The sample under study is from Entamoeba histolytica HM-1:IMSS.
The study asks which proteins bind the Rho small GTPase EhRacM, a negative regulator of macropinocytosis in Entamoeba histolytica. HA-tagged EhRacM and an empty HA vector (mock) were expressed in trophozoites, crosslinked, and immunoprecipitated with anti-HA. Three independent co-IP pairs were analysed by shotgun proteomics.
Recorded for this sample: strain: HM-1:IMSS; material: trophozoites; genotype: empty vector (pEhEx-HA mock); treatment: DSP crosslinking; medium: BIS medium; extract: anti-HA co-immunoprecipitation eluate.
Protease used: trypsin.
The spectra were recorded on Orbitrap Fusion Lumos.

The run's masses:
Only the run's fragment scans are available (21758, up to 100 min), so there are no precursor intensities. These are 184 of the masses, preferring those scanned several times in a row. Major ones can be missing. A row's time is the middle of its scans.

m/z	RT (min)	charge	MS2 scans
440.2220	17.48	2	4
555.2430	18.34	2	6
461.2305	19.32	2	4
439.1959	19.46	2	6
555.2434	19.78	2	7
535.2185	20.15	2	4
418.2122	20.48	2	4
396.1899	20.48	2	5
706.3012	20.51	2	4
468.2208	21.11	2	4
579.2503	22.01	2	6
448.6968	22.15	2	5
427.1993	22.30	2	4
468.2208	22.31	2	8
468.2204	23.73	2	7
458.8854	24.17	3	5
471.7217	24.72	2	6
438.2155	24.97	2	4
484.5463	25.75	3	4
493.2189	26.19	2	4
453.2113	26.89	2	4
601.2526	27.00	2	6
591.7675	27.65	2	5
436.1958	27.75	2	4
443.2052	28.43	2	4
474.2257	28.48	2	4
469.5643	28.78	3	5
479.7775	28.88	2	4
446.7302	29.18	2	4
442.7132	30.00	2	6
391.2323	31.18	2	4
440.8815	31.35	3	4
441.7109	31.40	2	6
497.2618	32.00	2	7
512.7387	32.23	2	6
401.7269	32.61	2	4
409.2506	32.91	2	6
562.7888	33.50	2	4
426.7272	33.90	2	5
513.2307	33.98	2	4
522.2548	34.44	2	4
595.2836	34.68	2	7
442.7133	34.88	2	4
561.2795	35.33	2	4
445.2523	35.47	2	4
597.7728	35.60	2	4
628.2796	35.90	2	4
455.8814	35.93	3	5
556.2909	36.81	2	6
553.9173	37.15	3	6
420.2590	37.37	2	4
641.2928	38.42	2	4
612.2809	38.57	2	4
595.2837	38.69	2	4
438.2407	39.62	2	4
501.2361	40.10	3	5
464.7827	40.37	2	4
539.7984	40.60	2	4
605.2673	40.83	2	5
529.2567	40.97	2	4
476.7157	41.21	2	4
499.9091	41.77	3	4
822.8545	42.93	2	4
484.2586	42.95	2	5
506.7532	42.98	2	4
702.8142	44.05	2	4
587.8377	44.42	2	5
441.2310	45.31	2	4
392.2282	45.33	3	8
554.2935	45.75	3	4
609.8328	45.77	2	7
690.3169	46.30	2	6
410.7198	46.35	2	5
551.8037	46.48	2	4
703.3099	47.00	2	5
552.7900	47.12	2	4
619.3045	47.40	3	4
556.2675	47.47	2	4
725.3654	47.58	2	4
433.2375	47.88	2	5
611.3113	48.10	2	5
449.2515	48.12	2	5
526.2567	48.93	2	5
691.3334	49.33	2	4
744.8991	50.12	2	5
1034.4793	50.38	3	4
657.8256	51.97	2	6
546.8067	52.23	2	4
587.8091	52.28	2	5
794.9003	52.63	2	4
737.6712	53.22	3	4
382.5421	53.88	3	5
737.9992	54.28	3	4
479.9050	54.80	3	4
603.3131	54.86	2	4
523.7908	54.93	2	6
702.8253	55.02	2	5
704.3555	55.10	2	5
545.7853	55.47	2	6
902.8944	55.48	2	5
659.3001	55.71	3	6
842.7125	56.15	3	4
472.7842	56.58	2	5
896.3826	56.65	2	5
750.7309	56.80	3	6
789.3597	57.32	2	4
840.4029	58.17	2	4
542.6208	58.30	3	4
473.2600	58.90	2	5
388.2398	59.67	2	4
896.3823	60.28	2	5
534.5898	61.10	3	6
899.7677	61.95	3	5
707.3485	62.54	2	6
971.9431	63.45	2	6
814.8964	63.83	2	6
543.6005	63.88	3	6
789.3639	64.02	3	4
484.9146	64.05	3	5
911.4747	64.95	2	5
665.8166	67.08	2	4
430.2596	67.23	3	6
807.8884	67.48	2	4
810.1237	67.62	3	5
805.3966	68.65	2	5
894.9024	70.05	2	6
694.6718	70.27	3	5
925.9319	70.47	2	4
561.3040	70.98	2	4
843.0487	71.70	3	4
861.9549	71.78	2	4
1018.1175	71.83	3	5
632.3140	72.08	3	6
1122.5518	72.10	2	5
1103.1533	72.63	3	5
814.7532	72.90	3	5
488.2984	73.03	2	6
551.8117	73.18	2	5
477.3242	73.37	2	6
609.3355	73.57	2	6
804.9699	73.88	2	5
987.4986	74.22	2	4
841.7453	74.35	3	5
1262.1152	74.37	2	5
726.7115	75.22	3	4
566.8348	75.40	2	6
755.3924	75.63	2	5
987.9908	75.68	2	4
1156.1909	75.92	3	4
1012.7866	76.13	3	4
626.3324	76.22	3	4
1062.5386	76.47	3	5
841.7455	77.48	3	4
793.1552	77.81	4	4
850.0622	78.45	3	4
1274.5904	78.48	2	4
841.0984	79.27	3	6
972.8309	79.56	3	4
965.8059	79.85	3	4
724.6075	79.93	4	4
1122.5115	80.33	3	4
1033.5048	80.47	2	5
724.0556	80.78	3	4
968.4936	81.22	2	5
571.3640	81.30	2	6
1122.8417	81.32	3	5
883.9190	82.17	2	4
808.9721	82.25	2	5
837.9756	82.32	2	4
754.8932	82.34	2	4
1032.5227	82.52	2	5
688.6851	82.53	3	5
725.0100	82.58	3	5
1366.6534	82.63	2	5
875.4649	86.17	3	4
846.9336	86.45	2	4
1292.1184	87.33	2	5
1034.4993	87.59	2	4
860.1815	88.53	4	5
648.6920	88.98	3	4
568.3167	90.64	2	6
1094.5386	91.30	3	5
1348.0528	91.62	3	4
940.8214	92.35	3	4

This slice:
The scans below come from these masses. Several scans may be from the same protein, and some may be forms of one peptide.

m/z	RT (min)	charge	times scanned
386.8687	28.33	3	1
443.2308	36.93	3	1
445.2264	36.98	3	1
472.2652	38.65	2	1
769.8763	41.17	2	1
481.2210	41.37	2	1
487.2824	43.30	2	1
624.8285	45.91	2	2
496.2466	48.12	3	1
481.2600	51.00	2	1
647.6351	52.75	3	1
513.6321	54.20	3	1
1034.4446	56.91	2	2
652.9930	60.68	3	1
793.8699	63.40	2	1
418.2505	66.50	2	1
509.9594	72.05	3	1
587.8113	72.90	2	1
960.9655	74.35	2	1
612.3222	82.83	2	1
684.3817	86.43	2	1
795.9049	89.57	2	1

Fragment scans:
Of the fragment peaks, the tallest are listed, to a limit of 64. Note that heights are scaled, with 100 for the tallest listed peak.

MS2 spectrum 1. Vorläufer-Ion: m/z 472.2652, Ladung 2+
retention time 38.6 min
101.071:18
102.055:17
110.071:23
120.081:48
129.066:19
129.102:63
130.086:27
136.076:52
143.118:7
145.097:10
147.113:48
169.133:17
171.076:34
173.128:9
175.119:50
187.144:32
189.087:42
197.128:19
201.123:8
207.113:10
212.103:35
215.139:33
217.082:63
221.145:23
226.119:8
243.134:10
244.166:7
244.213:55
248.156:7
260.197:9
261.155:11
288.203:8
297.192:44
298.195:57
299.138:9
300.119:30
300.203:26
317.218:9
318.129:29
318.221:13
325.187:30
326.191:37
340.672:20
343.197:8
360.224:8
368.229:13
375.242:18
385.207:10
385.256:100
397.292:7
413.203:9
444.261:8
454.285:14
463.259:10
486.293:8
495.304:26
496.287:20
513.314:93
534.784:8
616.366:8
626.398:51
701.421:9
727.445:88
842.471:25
Annotation: 385.256: y3, 513.314: y4, 727.445: y6, 217.082: b2, 626.398: y5, 175.119: y1, 189.087: a2, 325.187: internal TIQ-H2O, 300.119: b3-H2O, 318.129: b3, 495.304: y4-H2O, 842.471: y7, 496.287: y4-NH3, 101.071: immonium Q, 368.229: y3-NH3, 463.259: prec-H2O 2+, 413.203: b4-H2O, 288.203: y2, 343.197: internal TIQ
Peptide: TDTIQPLR
Assignment confidence: firm, 99%

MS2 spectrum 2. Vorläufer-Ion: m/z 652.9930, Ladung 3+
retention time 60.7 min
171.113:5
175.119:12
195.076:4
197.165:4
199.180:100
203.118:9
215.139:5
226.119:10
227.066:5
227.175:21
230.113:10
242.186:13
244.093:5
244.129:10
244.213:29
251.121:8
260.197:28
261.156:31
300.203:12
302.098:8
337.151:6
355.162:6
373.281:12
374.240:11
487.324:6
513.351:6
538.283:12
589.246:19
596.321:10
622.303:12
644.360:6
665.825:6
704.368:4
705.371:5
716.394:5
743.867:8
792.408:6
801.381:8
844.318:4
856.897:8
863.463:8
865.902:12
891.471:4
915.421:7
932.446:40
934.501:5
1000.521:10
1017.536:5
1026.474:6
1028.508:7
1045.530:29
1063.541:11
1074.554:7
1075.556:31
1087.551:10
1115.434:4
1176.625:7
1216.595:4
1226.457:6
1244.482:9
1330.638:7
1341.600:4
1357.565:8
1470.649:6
Annotation: 199.180: a2, 261.156: y2, 227.175: b2, 865.902: y15 2+, 374.240: y3, 244.129: y2-NH3, 1087.551: y9, 1000.521: y8, 856.897: y15-H2O 2+, 801.381: y14 2+, 863.463: y7, 302.098: internal EDG, 743.867: y13 2+, 1330.638: y11, 1470.649: b13, 665.825: y11 2+, 487.324: y4, 716.394: y6, 1216.595: y10
Peptide: LIEDGVNESHFNDILNK
Assignment confidence: firm, 99%

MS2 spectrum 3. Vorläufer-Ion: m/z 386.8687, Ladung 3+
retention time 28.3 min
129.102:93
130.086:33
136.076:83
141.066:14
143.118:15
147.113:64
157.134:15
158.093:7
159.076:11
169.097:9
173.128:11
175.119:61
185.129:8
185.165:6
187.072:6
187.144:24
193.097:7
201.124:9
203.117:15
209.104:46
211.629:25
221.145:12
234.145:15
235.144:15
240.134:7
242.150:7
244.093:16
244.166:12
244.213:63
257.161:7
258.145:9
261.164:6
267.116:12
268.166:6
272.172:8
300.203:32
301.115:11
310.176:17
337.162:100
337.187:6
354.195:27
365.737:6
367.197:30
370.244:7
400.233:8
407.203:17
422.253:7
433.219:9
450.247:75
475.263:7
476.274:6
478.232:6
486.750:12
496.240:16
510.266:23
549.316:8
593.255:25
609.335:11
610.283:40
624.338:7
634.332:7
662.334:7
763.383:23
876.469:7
Annotation: 337.162: b3, 129.102: y1-H2O, 136.076: immonium Y, 450.247: b4, 147.113: y1, 209.104: b2, 610.283: y5, 130.086: y1-NH3, 367.197: y3, 593.255: y5-NH3, 310.176: y2, 496.240: y4, 244.093: internal NE, 301.115: internal NEG, 159.076: internal EG-CO, 433.219: b4-NH3, 549.316: b5, 422.253: a4, 242.150: internal QL, 478.232: y4-H2O, 187.072: internal EG
Peptide: AHQLVNEGYK
Assignment confidence: firm, 99%

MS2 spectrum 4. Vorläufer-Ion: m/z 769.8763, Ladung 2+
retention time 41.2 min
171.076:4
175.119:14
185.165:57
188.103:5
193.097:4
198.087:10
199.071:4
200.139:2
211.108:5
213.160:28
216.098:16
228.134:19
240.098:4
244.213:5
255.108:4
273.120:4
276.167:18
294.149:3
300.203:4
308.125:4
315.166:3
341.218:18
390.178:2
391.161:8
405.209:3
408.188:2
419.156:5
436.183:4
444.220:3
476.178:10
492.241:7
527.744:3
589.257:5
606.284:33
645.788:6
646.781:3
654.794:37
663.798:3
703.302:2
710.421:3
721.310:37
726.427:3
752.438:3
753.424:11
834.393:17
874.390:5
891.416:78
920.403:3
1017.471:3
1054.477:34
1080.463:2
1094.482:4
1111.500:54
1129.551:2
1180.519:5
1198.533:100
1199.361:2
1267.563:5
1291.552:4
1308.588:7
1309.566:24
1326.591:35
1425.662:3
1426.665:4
Annotation: 1198.533: y11, 891.416: y8, 185.165: a2, 1111.500: y10, 721.310: y6, 654.794: y12-H2O 2+, 1326.591: y12, 1054.477: y9, 606.284: y5, 213.160: b2, 1309.566: y12-NH3, 228.134: internal VQ, 341.218: b3, 276.167: y2, 834.393: y7, 216.098: internal QS, 175.119: y1, 198.087: internal QS-H2O, 492.241: y4, 1308.588: y12-H2O, 1180.519: y11-H2O, 589.257: y5-NH3, 874.390: y8-NH3, 188.103: internal QS-CO, 1426.665: y13 isotope, 273.120: internal QSG, 1094.482: y10-NH3, 255.108: internal QSG-H2O, 308.125: internal SGY, 436.183: internal QSGY, 663.798: y12 2+, 315.166: internal VQS, 405.209: y3, 527.744: y9 2+, 1425.662: y13, 200.139: internal VQ-CO, 703.302: y6-H2O
Peptide: IVQSGYGLDNSETR
Assignment confidence: firm, 99%

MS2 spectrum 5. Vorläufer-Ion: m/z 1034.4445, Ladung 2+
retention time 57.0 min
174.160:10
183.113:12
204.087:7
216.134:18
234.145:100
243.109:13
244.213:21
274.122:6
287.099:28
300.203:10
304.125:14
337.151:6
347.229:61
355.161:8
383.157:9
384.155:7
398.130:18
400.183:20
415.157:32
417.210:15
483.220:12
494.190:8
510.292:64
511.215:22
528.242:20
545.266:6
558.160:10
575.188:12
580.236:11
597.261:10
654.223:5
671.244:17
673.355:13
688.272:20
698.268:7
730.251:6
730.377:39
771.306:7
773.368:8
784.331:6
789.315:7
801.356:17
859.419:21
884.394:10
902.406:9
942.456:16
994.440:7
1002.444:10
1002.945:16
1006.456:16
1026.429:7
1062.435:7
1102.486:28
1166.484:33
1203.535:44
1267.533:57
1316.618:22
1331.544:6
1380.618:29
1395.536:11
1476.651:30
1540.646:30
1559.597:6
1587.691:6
Annotation: no ion series assigned
Peptide: not identified

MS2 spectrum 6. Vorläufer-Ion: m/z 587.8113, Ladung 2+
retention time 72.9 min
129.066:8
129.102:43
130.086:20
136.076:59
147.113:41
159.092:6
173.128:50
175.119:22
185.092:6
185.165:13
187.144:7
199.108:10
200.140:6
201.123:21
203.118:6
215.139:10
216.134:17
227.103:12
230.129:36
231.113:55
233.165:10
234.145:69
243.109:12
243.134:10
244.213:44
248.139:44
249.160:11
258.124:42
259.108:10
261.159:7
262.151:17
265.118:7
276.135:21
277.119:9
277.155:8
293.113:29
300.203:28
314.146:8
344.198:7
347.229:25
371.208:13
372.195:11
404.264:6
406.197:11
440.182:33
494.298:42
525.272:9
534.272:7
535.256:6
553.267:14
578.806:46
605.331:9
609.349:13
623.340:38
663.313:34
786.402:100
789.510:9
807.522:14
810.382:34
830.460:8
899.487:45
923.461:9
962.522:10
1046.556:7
Annotation: 786.402: y6, 234.145: y2, 136.076: immonium Y, 173.128: internal LS-CO, 578.806: prec-H2O 2+, 899.487: y7, 248.139: a2, 129.102: y1-H2O, 258.124: b2-H2O, 494.298: y4, 147.113: y1, 623.340: y5, 663.313: b5-H2O, 810.382: b6-H2O, 440.182: internal YEF, 293.113: internal YE, 347.229: y3, 201.123: internal LS, 276.135: b2, 130.086: y1-NH3, 216.134: y2-H2O, 553.267: internal FIYE, 371.208: b3-H2O, 406.197: internal IYE, 249.160: internal IY-CO, 372.195: b3-NH3, 259.108: b2-NH3, 233.165: internal FI-CO, 605.331: y5-H2O, 923.461: b7-H2O, 277.119: internal EF, 277.155: internal IY, 265.118: internal YE-CO, 1046.556: y8, 261.159: internal FI, 534.272: b4-H2O, 535.256: b4-NH3
Peptide: QFIYEFLSK
Assignment confidence: firm, 99%

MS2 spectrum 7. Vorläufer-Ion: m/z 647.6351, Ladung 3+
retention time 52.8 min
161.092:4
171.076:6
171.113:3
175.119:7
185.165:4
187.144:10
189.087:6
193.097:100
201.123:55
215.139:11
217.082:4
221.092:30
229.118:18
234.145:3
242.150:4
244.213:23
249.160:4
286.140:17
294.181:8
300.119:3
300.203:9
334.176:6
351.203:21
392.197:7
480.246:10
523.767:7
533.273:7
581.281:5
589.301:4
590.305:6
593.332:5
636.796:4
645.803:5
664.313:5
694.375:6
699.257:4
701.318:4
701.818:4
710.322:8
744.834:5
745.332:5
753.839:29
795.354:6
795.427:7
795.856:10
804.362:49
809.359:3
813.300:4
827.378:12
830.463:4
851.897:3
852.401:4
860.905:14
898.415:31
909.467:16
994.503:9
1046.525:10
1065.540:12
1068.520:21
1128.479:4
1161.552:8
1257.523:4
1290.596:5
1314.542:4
Annotation: 193.097: a2, 804.362: y14 2+, 221.092: b2, 753.839: y13 2+, 351.203: y3, 909.467: y8, 860.905: y15 2+, 215.139: internal IT, 187.144: internal IT-CO, 795.856: b14 2+, 1046.525: y9, 480.246: y4, 1161.552: y10, 294.181: y2, 710.322: y12 2+, 795.427: y7, 523.767: y9 2+, 795.354: y14-H2O 2+, 189.087: internal TS, 171.076: internal TS-H2O, 334.176: b3, 694.375: y6, 745.332: y13-NH3 2+, 1290.596: y11, 744.834: y13-H2O 2+, 645.803: y11 2+, 581.281: y10 2+, 593.332: y5, 701.818: y12-H2O 2+ isotope, 217.082: internal SE, 701.318: y12-H2O 2+, 852.401: y15-H2O 2+ isotope, 636.796: y11-H2O 2+, 161.092: internal TS-CO, 851.897: y15-H2O 2+
Peptide: GYITSEEDHNTTLEGFK
Assignment confidence: firm, 99%

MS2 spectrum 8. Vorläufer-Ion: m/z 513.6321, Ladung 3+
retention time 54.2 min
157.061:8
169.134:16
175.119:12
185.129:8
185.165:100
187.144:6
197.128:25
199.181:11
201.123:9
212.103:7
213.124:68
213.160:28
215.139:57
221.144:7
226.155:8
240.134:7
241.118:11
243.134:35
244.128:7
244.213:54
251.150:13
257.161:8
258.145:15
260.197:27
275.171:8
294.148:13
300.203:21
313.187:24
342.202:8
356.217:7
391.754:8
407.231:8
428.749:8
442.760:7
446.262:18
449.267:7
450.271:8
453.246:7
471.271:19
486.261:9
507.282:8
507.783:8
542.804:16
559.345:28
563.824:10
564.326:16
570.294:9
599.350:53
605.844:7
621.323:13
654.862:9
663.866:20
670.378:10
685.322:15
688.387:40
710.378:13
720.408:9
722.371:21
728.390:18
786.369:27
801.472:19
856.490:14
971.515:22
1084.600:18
Annotation: 185.165: a2, 599.350: y5, 213.160: b2, 971.515: y8, 663.866: y11 2+, 728.390: y6, 1084.600: y9, 542.804: y9 2+, 258.145: y2-NH3, 856.490: y7, 710.378: y6-H2O, 486.261: y8 2+, 654.862: y11-H2O 2+, 720.408: y12 2+, 275.171: y2, 342.202: b3, 428.749: y7 2+, 257.161: y2-H2O, 453.246: internal PNIQ, 356.217: internal IEI
Peptide: VIEILDKEPNIQK
Assignment confidence: firm, 99%

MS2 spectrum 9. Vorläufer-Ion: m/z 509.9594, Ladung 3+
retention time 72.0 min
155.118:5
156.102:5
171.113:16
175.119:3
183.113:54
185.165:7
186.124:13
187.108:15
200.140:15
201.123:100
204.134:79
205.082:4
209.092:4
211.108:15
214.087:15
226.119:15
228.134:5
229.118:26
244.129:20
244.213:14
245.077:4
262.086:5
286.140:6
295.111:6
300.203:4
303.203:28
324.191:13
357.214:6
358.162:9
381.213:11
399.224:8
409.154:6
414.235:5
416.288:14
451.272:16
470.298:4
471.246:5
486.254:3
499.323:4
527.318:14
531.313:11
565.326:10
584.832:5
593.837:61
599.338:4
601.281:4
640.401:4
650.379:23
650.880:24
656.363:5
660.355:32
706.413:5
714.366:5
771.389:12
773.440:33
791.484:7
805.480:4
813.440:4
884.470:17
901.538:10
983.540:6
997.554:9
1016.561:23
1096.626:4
Annotation: 201.123: a2, 204.134: y2, 593.837: y11 2+, 773.440: y7, 660.355: y6, 303.203: y3, 229.118: b2, 650.880: y12 2+ isotope, 1016.561: y9, 650.379: y12 2+, 244.129: internal DK, 451.272: y8 2+, 171.113: internal LG, 211.108: b2-H2O, 187.108: y2-NH3, 416.288: y4, 186.124: y2-H2O, 324.191: b3-H2O, 531.313: y5, 381.213: b4-H2O, 565.326: y10 2+, 901.538: y8, 358.162: internal IED, 997.554: b9, 399.224: b4, 357.214: internal IDK, 286.140: internal GID, 471.246: internal IEDI, 584.832: y11-H2O 2+, 414.235: internal GIDK, 470.298: internal IDKI, 245.077: internal ED, 486.254: internal DKIE
Peptide: EVLGIDKIEDIVGK
Assignment confidence: firm, 99%

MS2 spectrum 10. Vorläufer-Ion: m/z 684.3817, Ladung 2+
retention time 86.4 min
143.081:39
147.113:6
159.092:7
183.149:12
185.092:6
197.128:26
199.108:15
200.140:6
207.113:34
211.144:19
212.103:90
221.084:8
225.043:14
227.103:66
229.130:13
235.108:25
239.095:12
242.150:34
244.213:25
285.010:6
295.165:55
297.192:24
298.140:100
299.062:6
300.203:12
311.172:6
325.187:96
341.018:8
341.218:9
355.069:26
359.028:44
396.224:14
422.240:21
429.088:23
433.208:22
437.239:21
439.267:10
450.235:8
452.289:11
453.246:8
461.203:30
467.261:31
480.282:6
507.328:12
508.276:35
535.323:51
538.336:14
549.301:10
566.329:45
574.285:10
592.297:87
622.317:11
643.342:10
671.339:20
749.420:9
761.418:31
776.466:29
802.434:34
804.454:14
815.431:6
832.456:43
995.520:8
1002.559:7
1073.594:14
Annotation: 298.140: internal PEA, 325.187: internal PNI, 592.297: y5, 295.165: y2, 535.323: internal PNIPL, 566.329: b6, 143.081: b2, 508.276: internal PLPEA, 242.150: b3, 802.434: y7, 461.203: internal PEAY, 776.466: b8, 437.239: internal PLPE, 422.240: internal PNIP, 671.339: internal PLPEAY, 1073.594: b11, 538.336: a6, 549.301: b6-NH3, 574.285: y5-H2O, 453.246: b5, 1002.559: b10, 311.172: internal VPN
Peptide: AAVPNIPLPEAYL
Assignment confidence: firm, 99%

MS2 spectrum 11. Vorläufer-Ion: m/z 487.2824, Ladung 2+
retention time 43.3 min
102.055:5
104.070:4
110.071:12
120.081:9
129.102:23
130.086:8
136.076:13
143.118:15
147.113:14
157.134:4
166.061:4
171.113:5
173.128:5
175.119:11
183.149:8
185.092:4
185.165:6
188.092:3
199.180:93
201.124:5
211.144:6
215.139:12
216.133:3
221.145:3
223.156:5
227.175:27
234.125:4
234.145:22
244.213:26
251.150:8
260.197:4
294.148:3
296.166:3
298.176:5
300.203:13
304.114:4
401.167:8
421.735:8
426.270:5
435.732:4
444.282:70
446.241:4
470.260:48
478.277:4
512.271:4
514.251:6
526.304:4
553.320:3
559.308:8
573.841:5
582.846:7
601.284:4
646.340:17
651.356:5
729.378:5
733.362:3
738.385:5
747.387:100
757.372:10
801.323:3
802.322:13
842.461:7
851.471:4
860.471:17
Annotation: 747.387: y7, 199.180: a2, 444.282: y4, 227.175: b2, 129.102: y1-H2O, 234.145: y2, 860.471: y8, 646.340: y6, 147.113: y1, 215.139: internal LT, 401.167: internal TSDP, 559.308: y5, 421.735: y8-H2O 2+, 183.149: internal PI-CO, 130.086: y1-NH3, 842.461: y8-H2O, 211.144: internal PI, 298.176: internal PIS, 729.378: y7-H2O, 173.128: internal IS-CO, 201.124: internal IS, 426.270: y4-H2O, 478.277: prec-H2O 2+, 304.114: internal TSD, 512.271: b5-H2O, 216.133: y2-H2O
Peptide: LLTSDPISK
Assignment confidence: firm, 99%

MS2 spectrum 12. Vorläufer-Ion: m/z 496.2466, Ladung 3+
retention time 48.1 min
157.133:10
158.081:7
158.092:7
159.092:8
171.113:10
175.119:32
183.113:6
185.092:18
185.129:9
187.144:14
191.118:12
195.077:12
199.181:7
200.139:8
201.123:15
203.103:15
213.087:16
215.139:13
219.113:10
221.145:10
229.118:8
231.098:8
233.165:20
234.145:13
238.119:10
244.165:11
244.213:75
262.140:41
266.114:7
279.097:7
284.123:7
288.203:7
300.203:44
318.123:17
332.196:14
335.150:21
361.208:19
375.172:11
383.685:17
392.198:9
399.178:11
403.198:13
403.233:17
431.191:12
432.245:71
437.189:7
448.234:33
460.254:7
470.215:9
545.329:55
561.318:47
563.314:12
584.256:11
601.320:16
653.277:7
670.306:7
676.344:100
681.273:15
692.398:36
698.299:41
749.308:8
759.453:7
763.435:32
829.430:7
Annotation: 676.344: y5, 561.318: y4, 698.299: b6, 448.234: y3, 175.119: y1, 335.150: y2, 318.123: y2-NH3, 681.273: b6-NH3, 399.178: b3, 584.256: b5, 470.215: b4, 437.189: internal NHAN, 158.092: y1-NH3, 670.306: a6
Peptide: FNHANNIDLIC(cam)R
Assignment confidence: firm, 99%

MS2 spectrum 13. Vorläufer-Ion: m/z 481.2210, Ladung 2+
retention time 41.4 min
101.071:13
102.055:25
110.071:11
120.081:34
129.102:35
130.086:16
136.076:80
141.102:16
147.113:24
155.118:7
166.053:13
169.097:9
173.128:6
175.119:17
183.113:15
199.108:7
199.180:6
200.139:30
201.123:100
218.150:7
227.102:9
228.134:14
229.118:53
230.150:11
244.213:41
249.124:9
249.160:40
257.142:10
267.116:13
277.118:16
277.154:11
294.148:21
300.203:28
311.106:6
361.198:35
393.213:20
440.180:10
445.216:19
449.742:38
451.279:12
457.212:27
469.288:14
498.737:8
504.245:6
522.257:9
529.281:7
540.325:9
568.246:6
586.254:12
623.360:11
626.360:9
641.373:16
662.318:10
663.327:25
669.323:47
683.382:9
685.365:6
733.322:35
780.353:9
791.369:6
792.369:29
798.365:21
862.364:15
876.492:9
Annotation: 201.123: a2, 136.076: immonium Y, 229.118: b2, 669.323: y5-CH4SO, 733.322: y5, 129.102: y1-H2O, 120.081: immonium F, 457.212: y3, 102.055: immonium E, 147.113: y1, 294.148: y2, 798.365: y6-CH4SO, 393.213: y3-CH4SO, 130.086: y1-NH3, 862.364: y6, 586.254: y4, 230.150: y2-CH4SO, 440.180: internal FEY, 522.257: y4-CH4SO, 568.246: y4-H2O
Peptide: VEFEYM(ox)K
Assignment confidence: firm, 99%

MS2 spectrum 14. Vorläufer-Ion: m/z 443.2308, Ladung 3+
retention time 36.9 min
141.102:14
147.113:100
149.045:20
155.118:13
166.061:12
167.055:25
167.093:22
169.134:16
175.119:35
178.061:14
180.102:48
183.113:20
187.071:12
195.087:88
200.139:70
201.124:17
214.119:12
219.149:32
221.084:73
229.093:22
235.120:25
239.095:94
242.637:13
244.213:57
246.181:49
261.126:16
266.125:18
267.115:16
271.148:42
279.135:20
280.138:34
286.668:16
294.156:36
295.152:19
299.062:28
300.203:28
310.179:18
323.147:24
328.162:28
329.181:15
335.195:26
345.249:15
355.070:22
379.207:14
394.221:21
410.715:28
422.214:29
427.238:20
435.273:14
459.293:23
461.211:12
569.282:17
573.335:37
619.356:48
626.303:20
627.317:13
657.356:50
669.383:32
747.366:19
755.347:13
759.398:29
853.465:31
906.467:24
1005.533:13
Annotation: 147.113: y1, 246.181: y2, 573.335: y5, 294.156: internal GHV, 422.214: b5, 759.398: y7, 328.162: internal NNV, 906.467: y8, 323.147: b4, 459.293: y4, 394.221: a5, 626.303: b7, 295.152: a4, 266.125: internal AGH, 569.282: b6, 345.249: y3, 755.347: b8, 1005.533: y9, 627.317: y12-NH3 2+
Peptide: GAGHVFGENNVVK
Assignment confidence: firm, 99%

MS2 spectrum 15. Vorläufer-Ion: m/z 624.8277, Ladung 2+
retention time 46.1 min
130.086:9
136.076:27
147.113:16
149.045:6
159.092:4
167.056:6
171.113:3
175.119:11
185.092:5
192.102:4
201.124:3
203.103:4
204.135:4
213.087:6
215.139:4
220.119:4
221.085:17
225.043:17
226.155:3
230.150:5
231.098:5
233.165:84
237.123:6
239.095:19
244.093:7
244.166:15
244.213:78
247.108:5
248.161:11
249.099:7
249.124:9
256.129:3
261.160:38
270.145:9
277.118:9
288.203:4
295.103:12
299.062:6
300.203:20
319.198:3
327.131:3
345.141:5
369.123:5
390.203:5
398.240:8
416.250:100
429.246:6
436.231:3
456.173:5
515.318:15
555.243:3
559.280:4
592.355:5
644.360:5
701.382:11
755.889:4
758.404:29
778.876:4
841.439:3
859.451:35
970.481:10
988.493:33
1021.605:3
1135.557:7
Annotation: 416.250: y4, 233.165: a2, 261.160: b2, 859.451: y9, 988.493: y10, 758.404: y8, 147.113: y1, 515.318: y5, 701.382: y7, 248.161: y2, 970.481: y10-H2O, 277.118: internal FE, 270.145: internal PAT, 130.086: y1-NH3, 249.124: internal FE-CO, 398.240: y4-H2O, 244.093: internal GGE, 1135.557: y11, 213.087: internal ET-H2O, 390.203: b3, 345.141: internal ETGG, 230.150: y2-H2O, 231.098: internal ET, 644.360: y6, 203.103: internal ET-CO, 559.280: y11-H2O 2+, 319.198: y3, 841.439: y9-H2O
Peptide: LFETGGEVPATK
Assignment confidence: firm, 99%

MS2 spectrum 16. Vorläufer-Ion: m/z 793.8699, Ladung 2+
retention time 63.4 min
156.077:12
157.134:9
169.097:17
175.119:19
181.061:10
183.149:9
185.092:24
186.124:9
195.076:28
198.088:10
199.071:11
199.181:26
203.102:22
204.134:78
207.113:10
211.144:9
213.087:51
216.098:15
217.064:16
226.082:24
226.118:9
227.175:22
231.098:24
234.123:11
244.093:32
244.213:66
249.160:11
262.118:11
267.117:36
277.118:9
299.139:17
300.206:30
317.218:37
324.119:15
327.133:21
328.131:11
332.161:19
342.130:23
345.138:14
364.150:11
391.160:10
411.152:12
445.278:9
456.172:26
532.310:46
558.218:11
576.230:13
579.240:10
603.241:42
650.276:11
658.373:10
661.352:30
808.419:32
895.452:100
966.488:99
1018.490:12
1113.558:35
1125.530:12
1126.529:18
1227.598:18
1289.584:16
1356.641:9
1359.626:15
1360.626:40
Annotation: 895.452: y8, 966.488: y9, 204.134: y2, 213.087: b2-H2O, 532.310: y5, 603.241: b5-H2O, 317.218: y3, 1113.558: y10, 244.093: internal EN, 808.419: y7, 661.352: y6, 456.172: b4-H2O, 226.082: internal EN-H2O, 231.098: b2, 342.130: b3-H2O, 203.102: a2, 1227.598: y11, 216.098: internal SQ, 345.138: internal TEN, 262.118: internal NF, 364.150: internal SFE, 234.123: internal NF-CO, 391.160: internal ENF, 198.088: internal SQ-H2O, 1356.641: y12, 186.124: y2-H2O, 445.278: y4, 277.118: internal FE
Peptide: ETENFASFESQIGK
Assignment confidence: firm, 99%

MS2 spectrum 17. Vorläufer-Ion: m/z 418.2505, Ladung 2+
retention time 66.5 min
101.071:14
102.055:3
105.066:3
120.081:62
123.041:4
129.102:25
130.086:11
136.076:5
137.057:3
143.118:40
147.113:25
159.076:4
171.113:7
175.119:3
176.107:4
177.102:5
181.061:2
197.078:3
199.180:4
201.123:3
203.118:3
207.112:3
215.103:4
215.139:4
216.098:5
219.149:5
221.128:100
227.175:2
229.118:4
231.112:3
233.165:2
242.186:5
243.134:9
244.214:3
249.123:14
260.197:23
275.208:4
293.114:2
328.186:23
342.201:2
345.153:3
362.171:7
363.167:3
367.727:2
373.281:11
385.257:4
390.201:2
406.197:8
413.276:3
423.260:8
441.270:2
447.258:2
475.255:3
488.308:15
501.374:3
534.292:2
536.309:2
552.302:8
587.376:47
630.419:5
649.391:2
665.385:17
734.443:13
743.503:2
Annotation: 221.128: a2, 120.081: immonium F, 587.376: y5, 147.113: y1, 129.102: y1-H2O, 328.186: internal VDL, 260.197: y2, 488.308: y4, 249.123: b2, 734.443: y6, 130.086: y1-NH3, 373.281: y3, 362.171: internal FVD, 242.186: y2-H2O, 229.118: internal DL, 215.103: internal VD, 199.180: internal LL-CO, 475.255: internal FVDL, 201.123: internal DL-CO, 231.112: b2-H2O, 342.201: internal DLL, 227.175: internal LL, 367.727: y6 2+, 441.270: internal VDLL
Peptide: TFVDLLK
Assignment confidence: firm, 99%

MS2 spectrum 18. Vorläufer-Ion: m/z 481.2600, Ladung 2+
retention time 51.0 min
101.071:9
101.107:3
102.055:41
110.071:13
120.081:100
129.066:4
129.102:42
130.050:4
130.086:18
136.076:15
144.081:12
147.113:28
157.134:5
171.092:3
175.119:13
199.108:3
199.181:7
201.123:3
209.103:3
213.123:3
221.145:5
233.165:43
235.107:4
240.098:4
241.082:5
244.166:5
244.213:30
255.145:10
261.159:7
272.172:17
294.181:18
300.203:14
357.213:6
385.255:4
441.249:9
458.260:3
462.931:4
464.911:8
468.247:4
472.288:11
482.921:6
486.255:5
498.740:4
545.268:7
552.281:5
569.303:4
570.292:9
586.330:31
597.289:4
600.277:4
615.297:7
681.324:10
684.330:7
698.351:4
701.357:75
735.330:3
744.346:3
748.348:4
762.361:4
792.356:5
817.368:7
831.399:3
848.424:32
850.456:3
Annotation: 120.081: immonium F, 701.357: y6, 233.165: a2, 848.424: y7, 586.330: y5, 272.172: y2, 175.119: y1, 472.288: y4, 255.145: y2-NH3, 261.159: b2, 684.330: y6-NH3, 385.255: y3, 569.303: y5-NH3, 201.123: internal SI, 831.399: y7-NH3
Peptide: LFDNSIPR
Assignment confidence: firm, 99%

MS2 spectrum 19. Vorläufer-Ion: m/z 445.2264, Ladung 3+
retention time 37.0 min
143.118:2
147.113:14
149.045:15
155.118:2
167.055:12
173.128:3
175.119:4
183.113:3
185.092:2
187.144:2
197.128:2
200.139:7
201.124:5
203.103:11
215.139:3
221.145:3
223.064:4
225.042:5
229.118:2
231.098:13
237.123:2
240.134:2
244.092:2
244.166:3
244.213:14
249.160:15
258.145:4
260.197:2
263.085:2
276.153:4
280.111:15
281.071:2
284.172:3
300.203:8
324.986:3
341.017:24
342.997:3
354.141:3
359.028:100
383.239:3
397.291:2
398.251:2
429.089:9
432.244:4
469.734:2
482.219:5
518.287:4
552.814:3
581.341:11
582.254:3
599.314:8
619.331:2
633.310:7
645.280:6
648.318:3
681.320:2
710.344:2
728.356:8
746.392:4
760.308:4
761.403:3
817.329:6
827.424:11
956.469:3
Annotation: 249.160: a2, 147.113: y1, 827.424: y7, 599.314: y5, 728.356: y6, 383.239: y3, 956.469: y8, 710.344: y6-H2O, 469.734: y8-H2O 2+
Peptide: YLTEVESEHVK
Assignment confidence: firm, 99%

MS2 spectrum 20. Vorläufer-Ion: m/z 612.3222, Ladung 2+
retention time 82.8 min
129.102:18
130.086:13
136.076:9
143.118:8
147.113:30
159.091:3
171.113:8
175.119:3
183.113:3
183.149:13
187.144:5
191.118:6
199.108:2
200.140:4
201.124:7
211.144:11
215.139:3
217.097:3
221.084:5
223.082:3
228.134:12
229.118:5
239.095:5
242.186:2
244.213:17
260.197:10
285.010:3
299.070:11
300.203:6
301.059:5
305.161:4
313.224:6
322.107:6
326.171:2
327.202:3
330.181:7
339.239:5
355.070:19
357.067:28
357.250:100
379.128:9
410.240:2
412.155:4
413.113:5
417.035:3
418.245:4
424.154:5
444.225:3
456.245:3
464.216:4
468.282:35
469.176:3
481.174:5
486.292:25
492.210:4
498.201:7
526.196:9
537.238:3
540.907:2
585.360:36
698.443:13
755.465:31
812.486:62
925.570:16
Annotation: 357.250: y3, 585.360: y5, 147.113: y1, 129.102: y1-H2O, 698.443: y6, 130.086: y1-NH3, 260.197: y2, 526.196: b4, 136.076: immonium Y, 498.201: a4, 339.239: y3-H2O, 242.186: y2-H2O, 326.171: internal DIP
Peptide: QM(ox)SYLDIPIK
Assignment confidence: tentative, 50%
Could also be: QM(ox)SYLDIIPK [speculative, 25%]
The order of two neighbouring residues is in doubt.

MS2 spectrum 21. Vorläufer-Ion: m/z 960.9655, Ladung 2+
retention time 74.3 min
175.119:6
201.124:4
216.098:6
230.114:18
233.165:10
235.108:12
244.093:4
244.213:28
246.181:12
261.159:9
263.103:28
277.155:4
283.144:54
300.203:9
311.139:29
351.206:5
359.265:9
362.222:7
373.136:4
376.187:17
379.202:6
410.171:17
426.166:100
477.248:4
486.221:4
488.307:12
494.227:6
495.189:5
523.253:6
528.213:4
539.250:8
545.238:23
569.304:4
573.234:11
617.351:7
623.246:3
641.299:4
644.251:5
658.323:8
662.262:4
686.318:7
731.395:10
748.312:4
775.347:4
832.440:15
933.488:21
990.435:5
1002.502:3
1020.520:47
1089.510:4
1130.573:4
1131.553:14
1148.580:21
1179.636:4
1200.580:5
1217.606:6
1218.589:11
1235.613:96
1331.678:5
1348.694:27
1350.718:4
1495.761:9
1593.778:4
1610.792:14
Annotation: 426.166: b3, 1235.613: y11, 283.144: a2, 1020.520: y9, 311.139: b2, 263.103: internal FD, 1348.694: y12, 545.238: a4, 1148.580: y10, 933.488: y8, 410.171: internal FDF, 376.187: internal DFL, 832.440: y7, 1131.553: y10-NH3, 1610.792: y14, 488.307: y4, 246.181: y2, 235.108: internal FD-CO, 1218.589: y11-NH3, 573.234: b4, 731.395: y6, 233.165: internal FL-CO, 261.159: internal FL, 1495.761: y13, 359.265: y3, 658.323: a5, 686.318: b5, 617.351: y5, 523.253: internal FDFL, 216.098: internal SQ, 1217.606: y11-H2O, 1331.678: y12-NH3, 1130.573: y10-H2O, 201.124: internal LS, 486.221: internal NEEL, 373.136: internal NEE, 244.093: internal NE, 1593.778: y14-NH3, 1002.502: y9-H2O
Peptide: YFDFLSQSTTNEELVK
Assignment confidence: firm, 99%

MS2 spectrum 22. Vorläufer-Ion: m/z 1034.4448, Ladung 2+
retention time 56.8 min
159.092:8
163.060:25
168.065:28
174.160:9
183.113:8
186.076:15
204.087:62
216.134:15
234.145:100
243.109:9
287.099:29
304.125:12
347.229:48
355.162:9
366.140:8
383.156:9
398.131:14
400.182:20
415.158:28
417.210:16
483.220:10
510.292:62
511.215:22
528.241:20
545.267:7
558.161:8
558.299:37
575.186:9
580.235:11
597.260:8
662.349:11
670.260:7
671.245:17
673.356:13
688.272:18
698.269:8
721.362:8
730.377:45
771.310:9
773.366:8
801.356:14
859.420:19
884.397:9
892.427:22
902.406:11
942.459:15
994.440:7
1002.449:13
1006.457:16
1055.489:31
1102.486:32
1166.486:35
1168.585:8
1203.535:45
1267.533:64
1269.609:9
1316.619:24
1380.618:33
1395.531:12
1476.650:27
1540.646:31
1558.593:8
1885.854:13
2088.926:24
Annotation: no ion series assigned
Peptide: no confident match

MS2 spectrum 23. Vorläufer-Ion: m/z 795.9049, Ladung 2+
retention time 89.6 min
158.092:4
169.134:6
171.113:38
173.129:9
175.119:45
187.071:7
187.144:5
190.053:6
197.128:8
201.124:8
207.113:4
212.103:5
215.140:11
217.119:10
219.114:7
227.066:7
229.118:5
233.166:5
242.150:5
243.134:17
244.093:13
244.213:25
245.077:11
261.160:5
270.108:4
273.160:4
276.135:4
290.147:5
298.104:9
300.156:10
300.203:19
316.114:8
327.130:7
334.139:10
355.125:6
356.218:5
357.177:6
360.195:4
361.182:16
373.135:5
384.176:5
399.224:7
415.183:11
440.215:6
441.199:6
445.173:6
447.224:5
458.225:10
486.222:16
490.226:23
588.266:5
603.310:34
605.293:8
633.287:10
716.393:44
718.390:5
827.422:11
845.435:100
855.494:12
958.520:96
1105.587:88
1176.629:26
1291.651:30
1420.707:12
Annotation: 845.435: y7, 958.520: y8, 1105.587: y9, 175.119: y1, 716.393: y6, 171.113: b2, 603.310: y5, 1291.651: y11, 1176.629: y10, 490.226: y4, 243.134: internal LE, 361.182: y3, 486.222: b5, 1420.707: y12, 215.140: internal LE-CO, 245.077: internal ED, 827.422: y7-H2O, 415.183: b4, 633.287: b6, 334.139: internal DAF, 458.225: a5, 300.156: b3, 298.104: internal EDA-H2O, 605.293: a6, 316.114: internal EDA, 219.114: internal AF, 187.071: internal DA, 227.066: internal ED-H2O, 233.166: internal FI-CO, 356.218: internal IEI, 261.160: internal FI, 447.224: internal DAFI, 290.147: y2, 158.092: y1-NH3
Peptide: GLEDAFIEIIEADR
Assignment confidence: firm, 99%

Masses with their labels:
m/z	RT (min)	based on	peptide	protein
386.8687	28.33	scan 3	AHQLVNEGYK	Serine/threonine-protein phosphatase (C4M907)
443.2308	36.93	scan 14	GAGHVFGENNVVK	Serine/threonine-protein phosphatase (C4M907)
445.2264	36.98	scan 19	YLTEVESEHVK	RNA polymerase subunit Rpb5, putative (C4LW54)
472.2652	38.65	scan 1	TDTIQPLR	Ran-binding protein, putative (C4LZ37)
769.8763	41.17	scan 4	IVQSGYGLDNSETR	Ran-binding protein, putative (C4LZ37)
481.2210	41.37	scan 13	VEFEYM(ox)K	Ran-binding protein, putative (C4LZ37)
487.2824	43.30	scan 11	LLTSDPISK	RNA polymerase subunit Rpb5, putative (C4LW54)
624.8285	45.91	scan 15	LFETGGEVPATK	Serine/threonine-protein phosphatase (C4M907)
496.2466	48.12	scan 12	FNHANNIDLIC(cam)R	Serine/threonine-protein phosphatase (C4M907)
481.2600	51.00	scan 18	LFDNSIPR	Ran-binding protein, putative (C4LZ37)
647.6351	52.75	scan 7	GYITSEEDHNTTLEGFK	RNA polymerase subunit Rpb5, putative (C4LW54)
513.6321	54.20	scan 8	VIEILDKEPNIQK	Serine/threonine-protein phosphatase (C4M907)
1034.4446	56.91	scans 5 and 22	unassigned	-
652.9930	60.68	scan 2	LIEDGVNESHFNDILNK	Ran-binding protein, putative (C4LZ37)
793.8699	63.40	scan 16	ETENFASFESQIGK	Ran-binding protein, putative (C4LZ37)
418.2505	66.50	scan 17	TFVDLLK	Ran-binding protein, putative (C4LZ37)
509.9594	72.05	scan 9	EVLGIDKIEDIVGK	Ran-binding protein, putative (C4LZ37)
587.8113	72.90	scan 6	QFIYEFLSK	Ran-binding protein, putative (C4LZ37)
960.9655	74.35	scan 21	YFDFLSQSTTNEELVK	Ran-binding protein, putative (C4LZ37)
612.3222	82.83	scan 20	QM(ox)SYLDIPIK (uncertain)	-
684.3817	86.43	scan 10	AAVPNIPLPEAYL	Serine/threonine-protein phosphatase (C4M907)
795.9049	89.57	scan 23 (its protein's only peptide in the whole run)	GLEDAFIEIIEADR	ABC transporter, putative (A0A8U0WPR8) (rests on one peptide)

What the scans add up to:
- Scans 1, 2, 4, 6, 9, 13, 16, 17, 18 and 21: 10 peptides of Ran-binding protein, putative (EHI_009630, C4LZ37). These scans cover residues 73-81, 97-103, 289-302, 524-530, 547-568, 624-639, 806-813, 932-945 and 1013-1029 of its 1042 residues.
- Scans 3, 8, 10, 12, 14 and 15: 6 peptides of Serine/threonine-protein phosphatase (EHI_147720, C4M907). These scans cover residues 29-41, 62-73, 210-244 and 292-304 of its 304 residues.
- Scans 7, 11 and 19: 3 peptides of RNA polymerase subunit Rpb5, putative (EHI_142090, C4LW54). These scans cover residues 22-38, 85-95 and 167-175 of its 204 residues.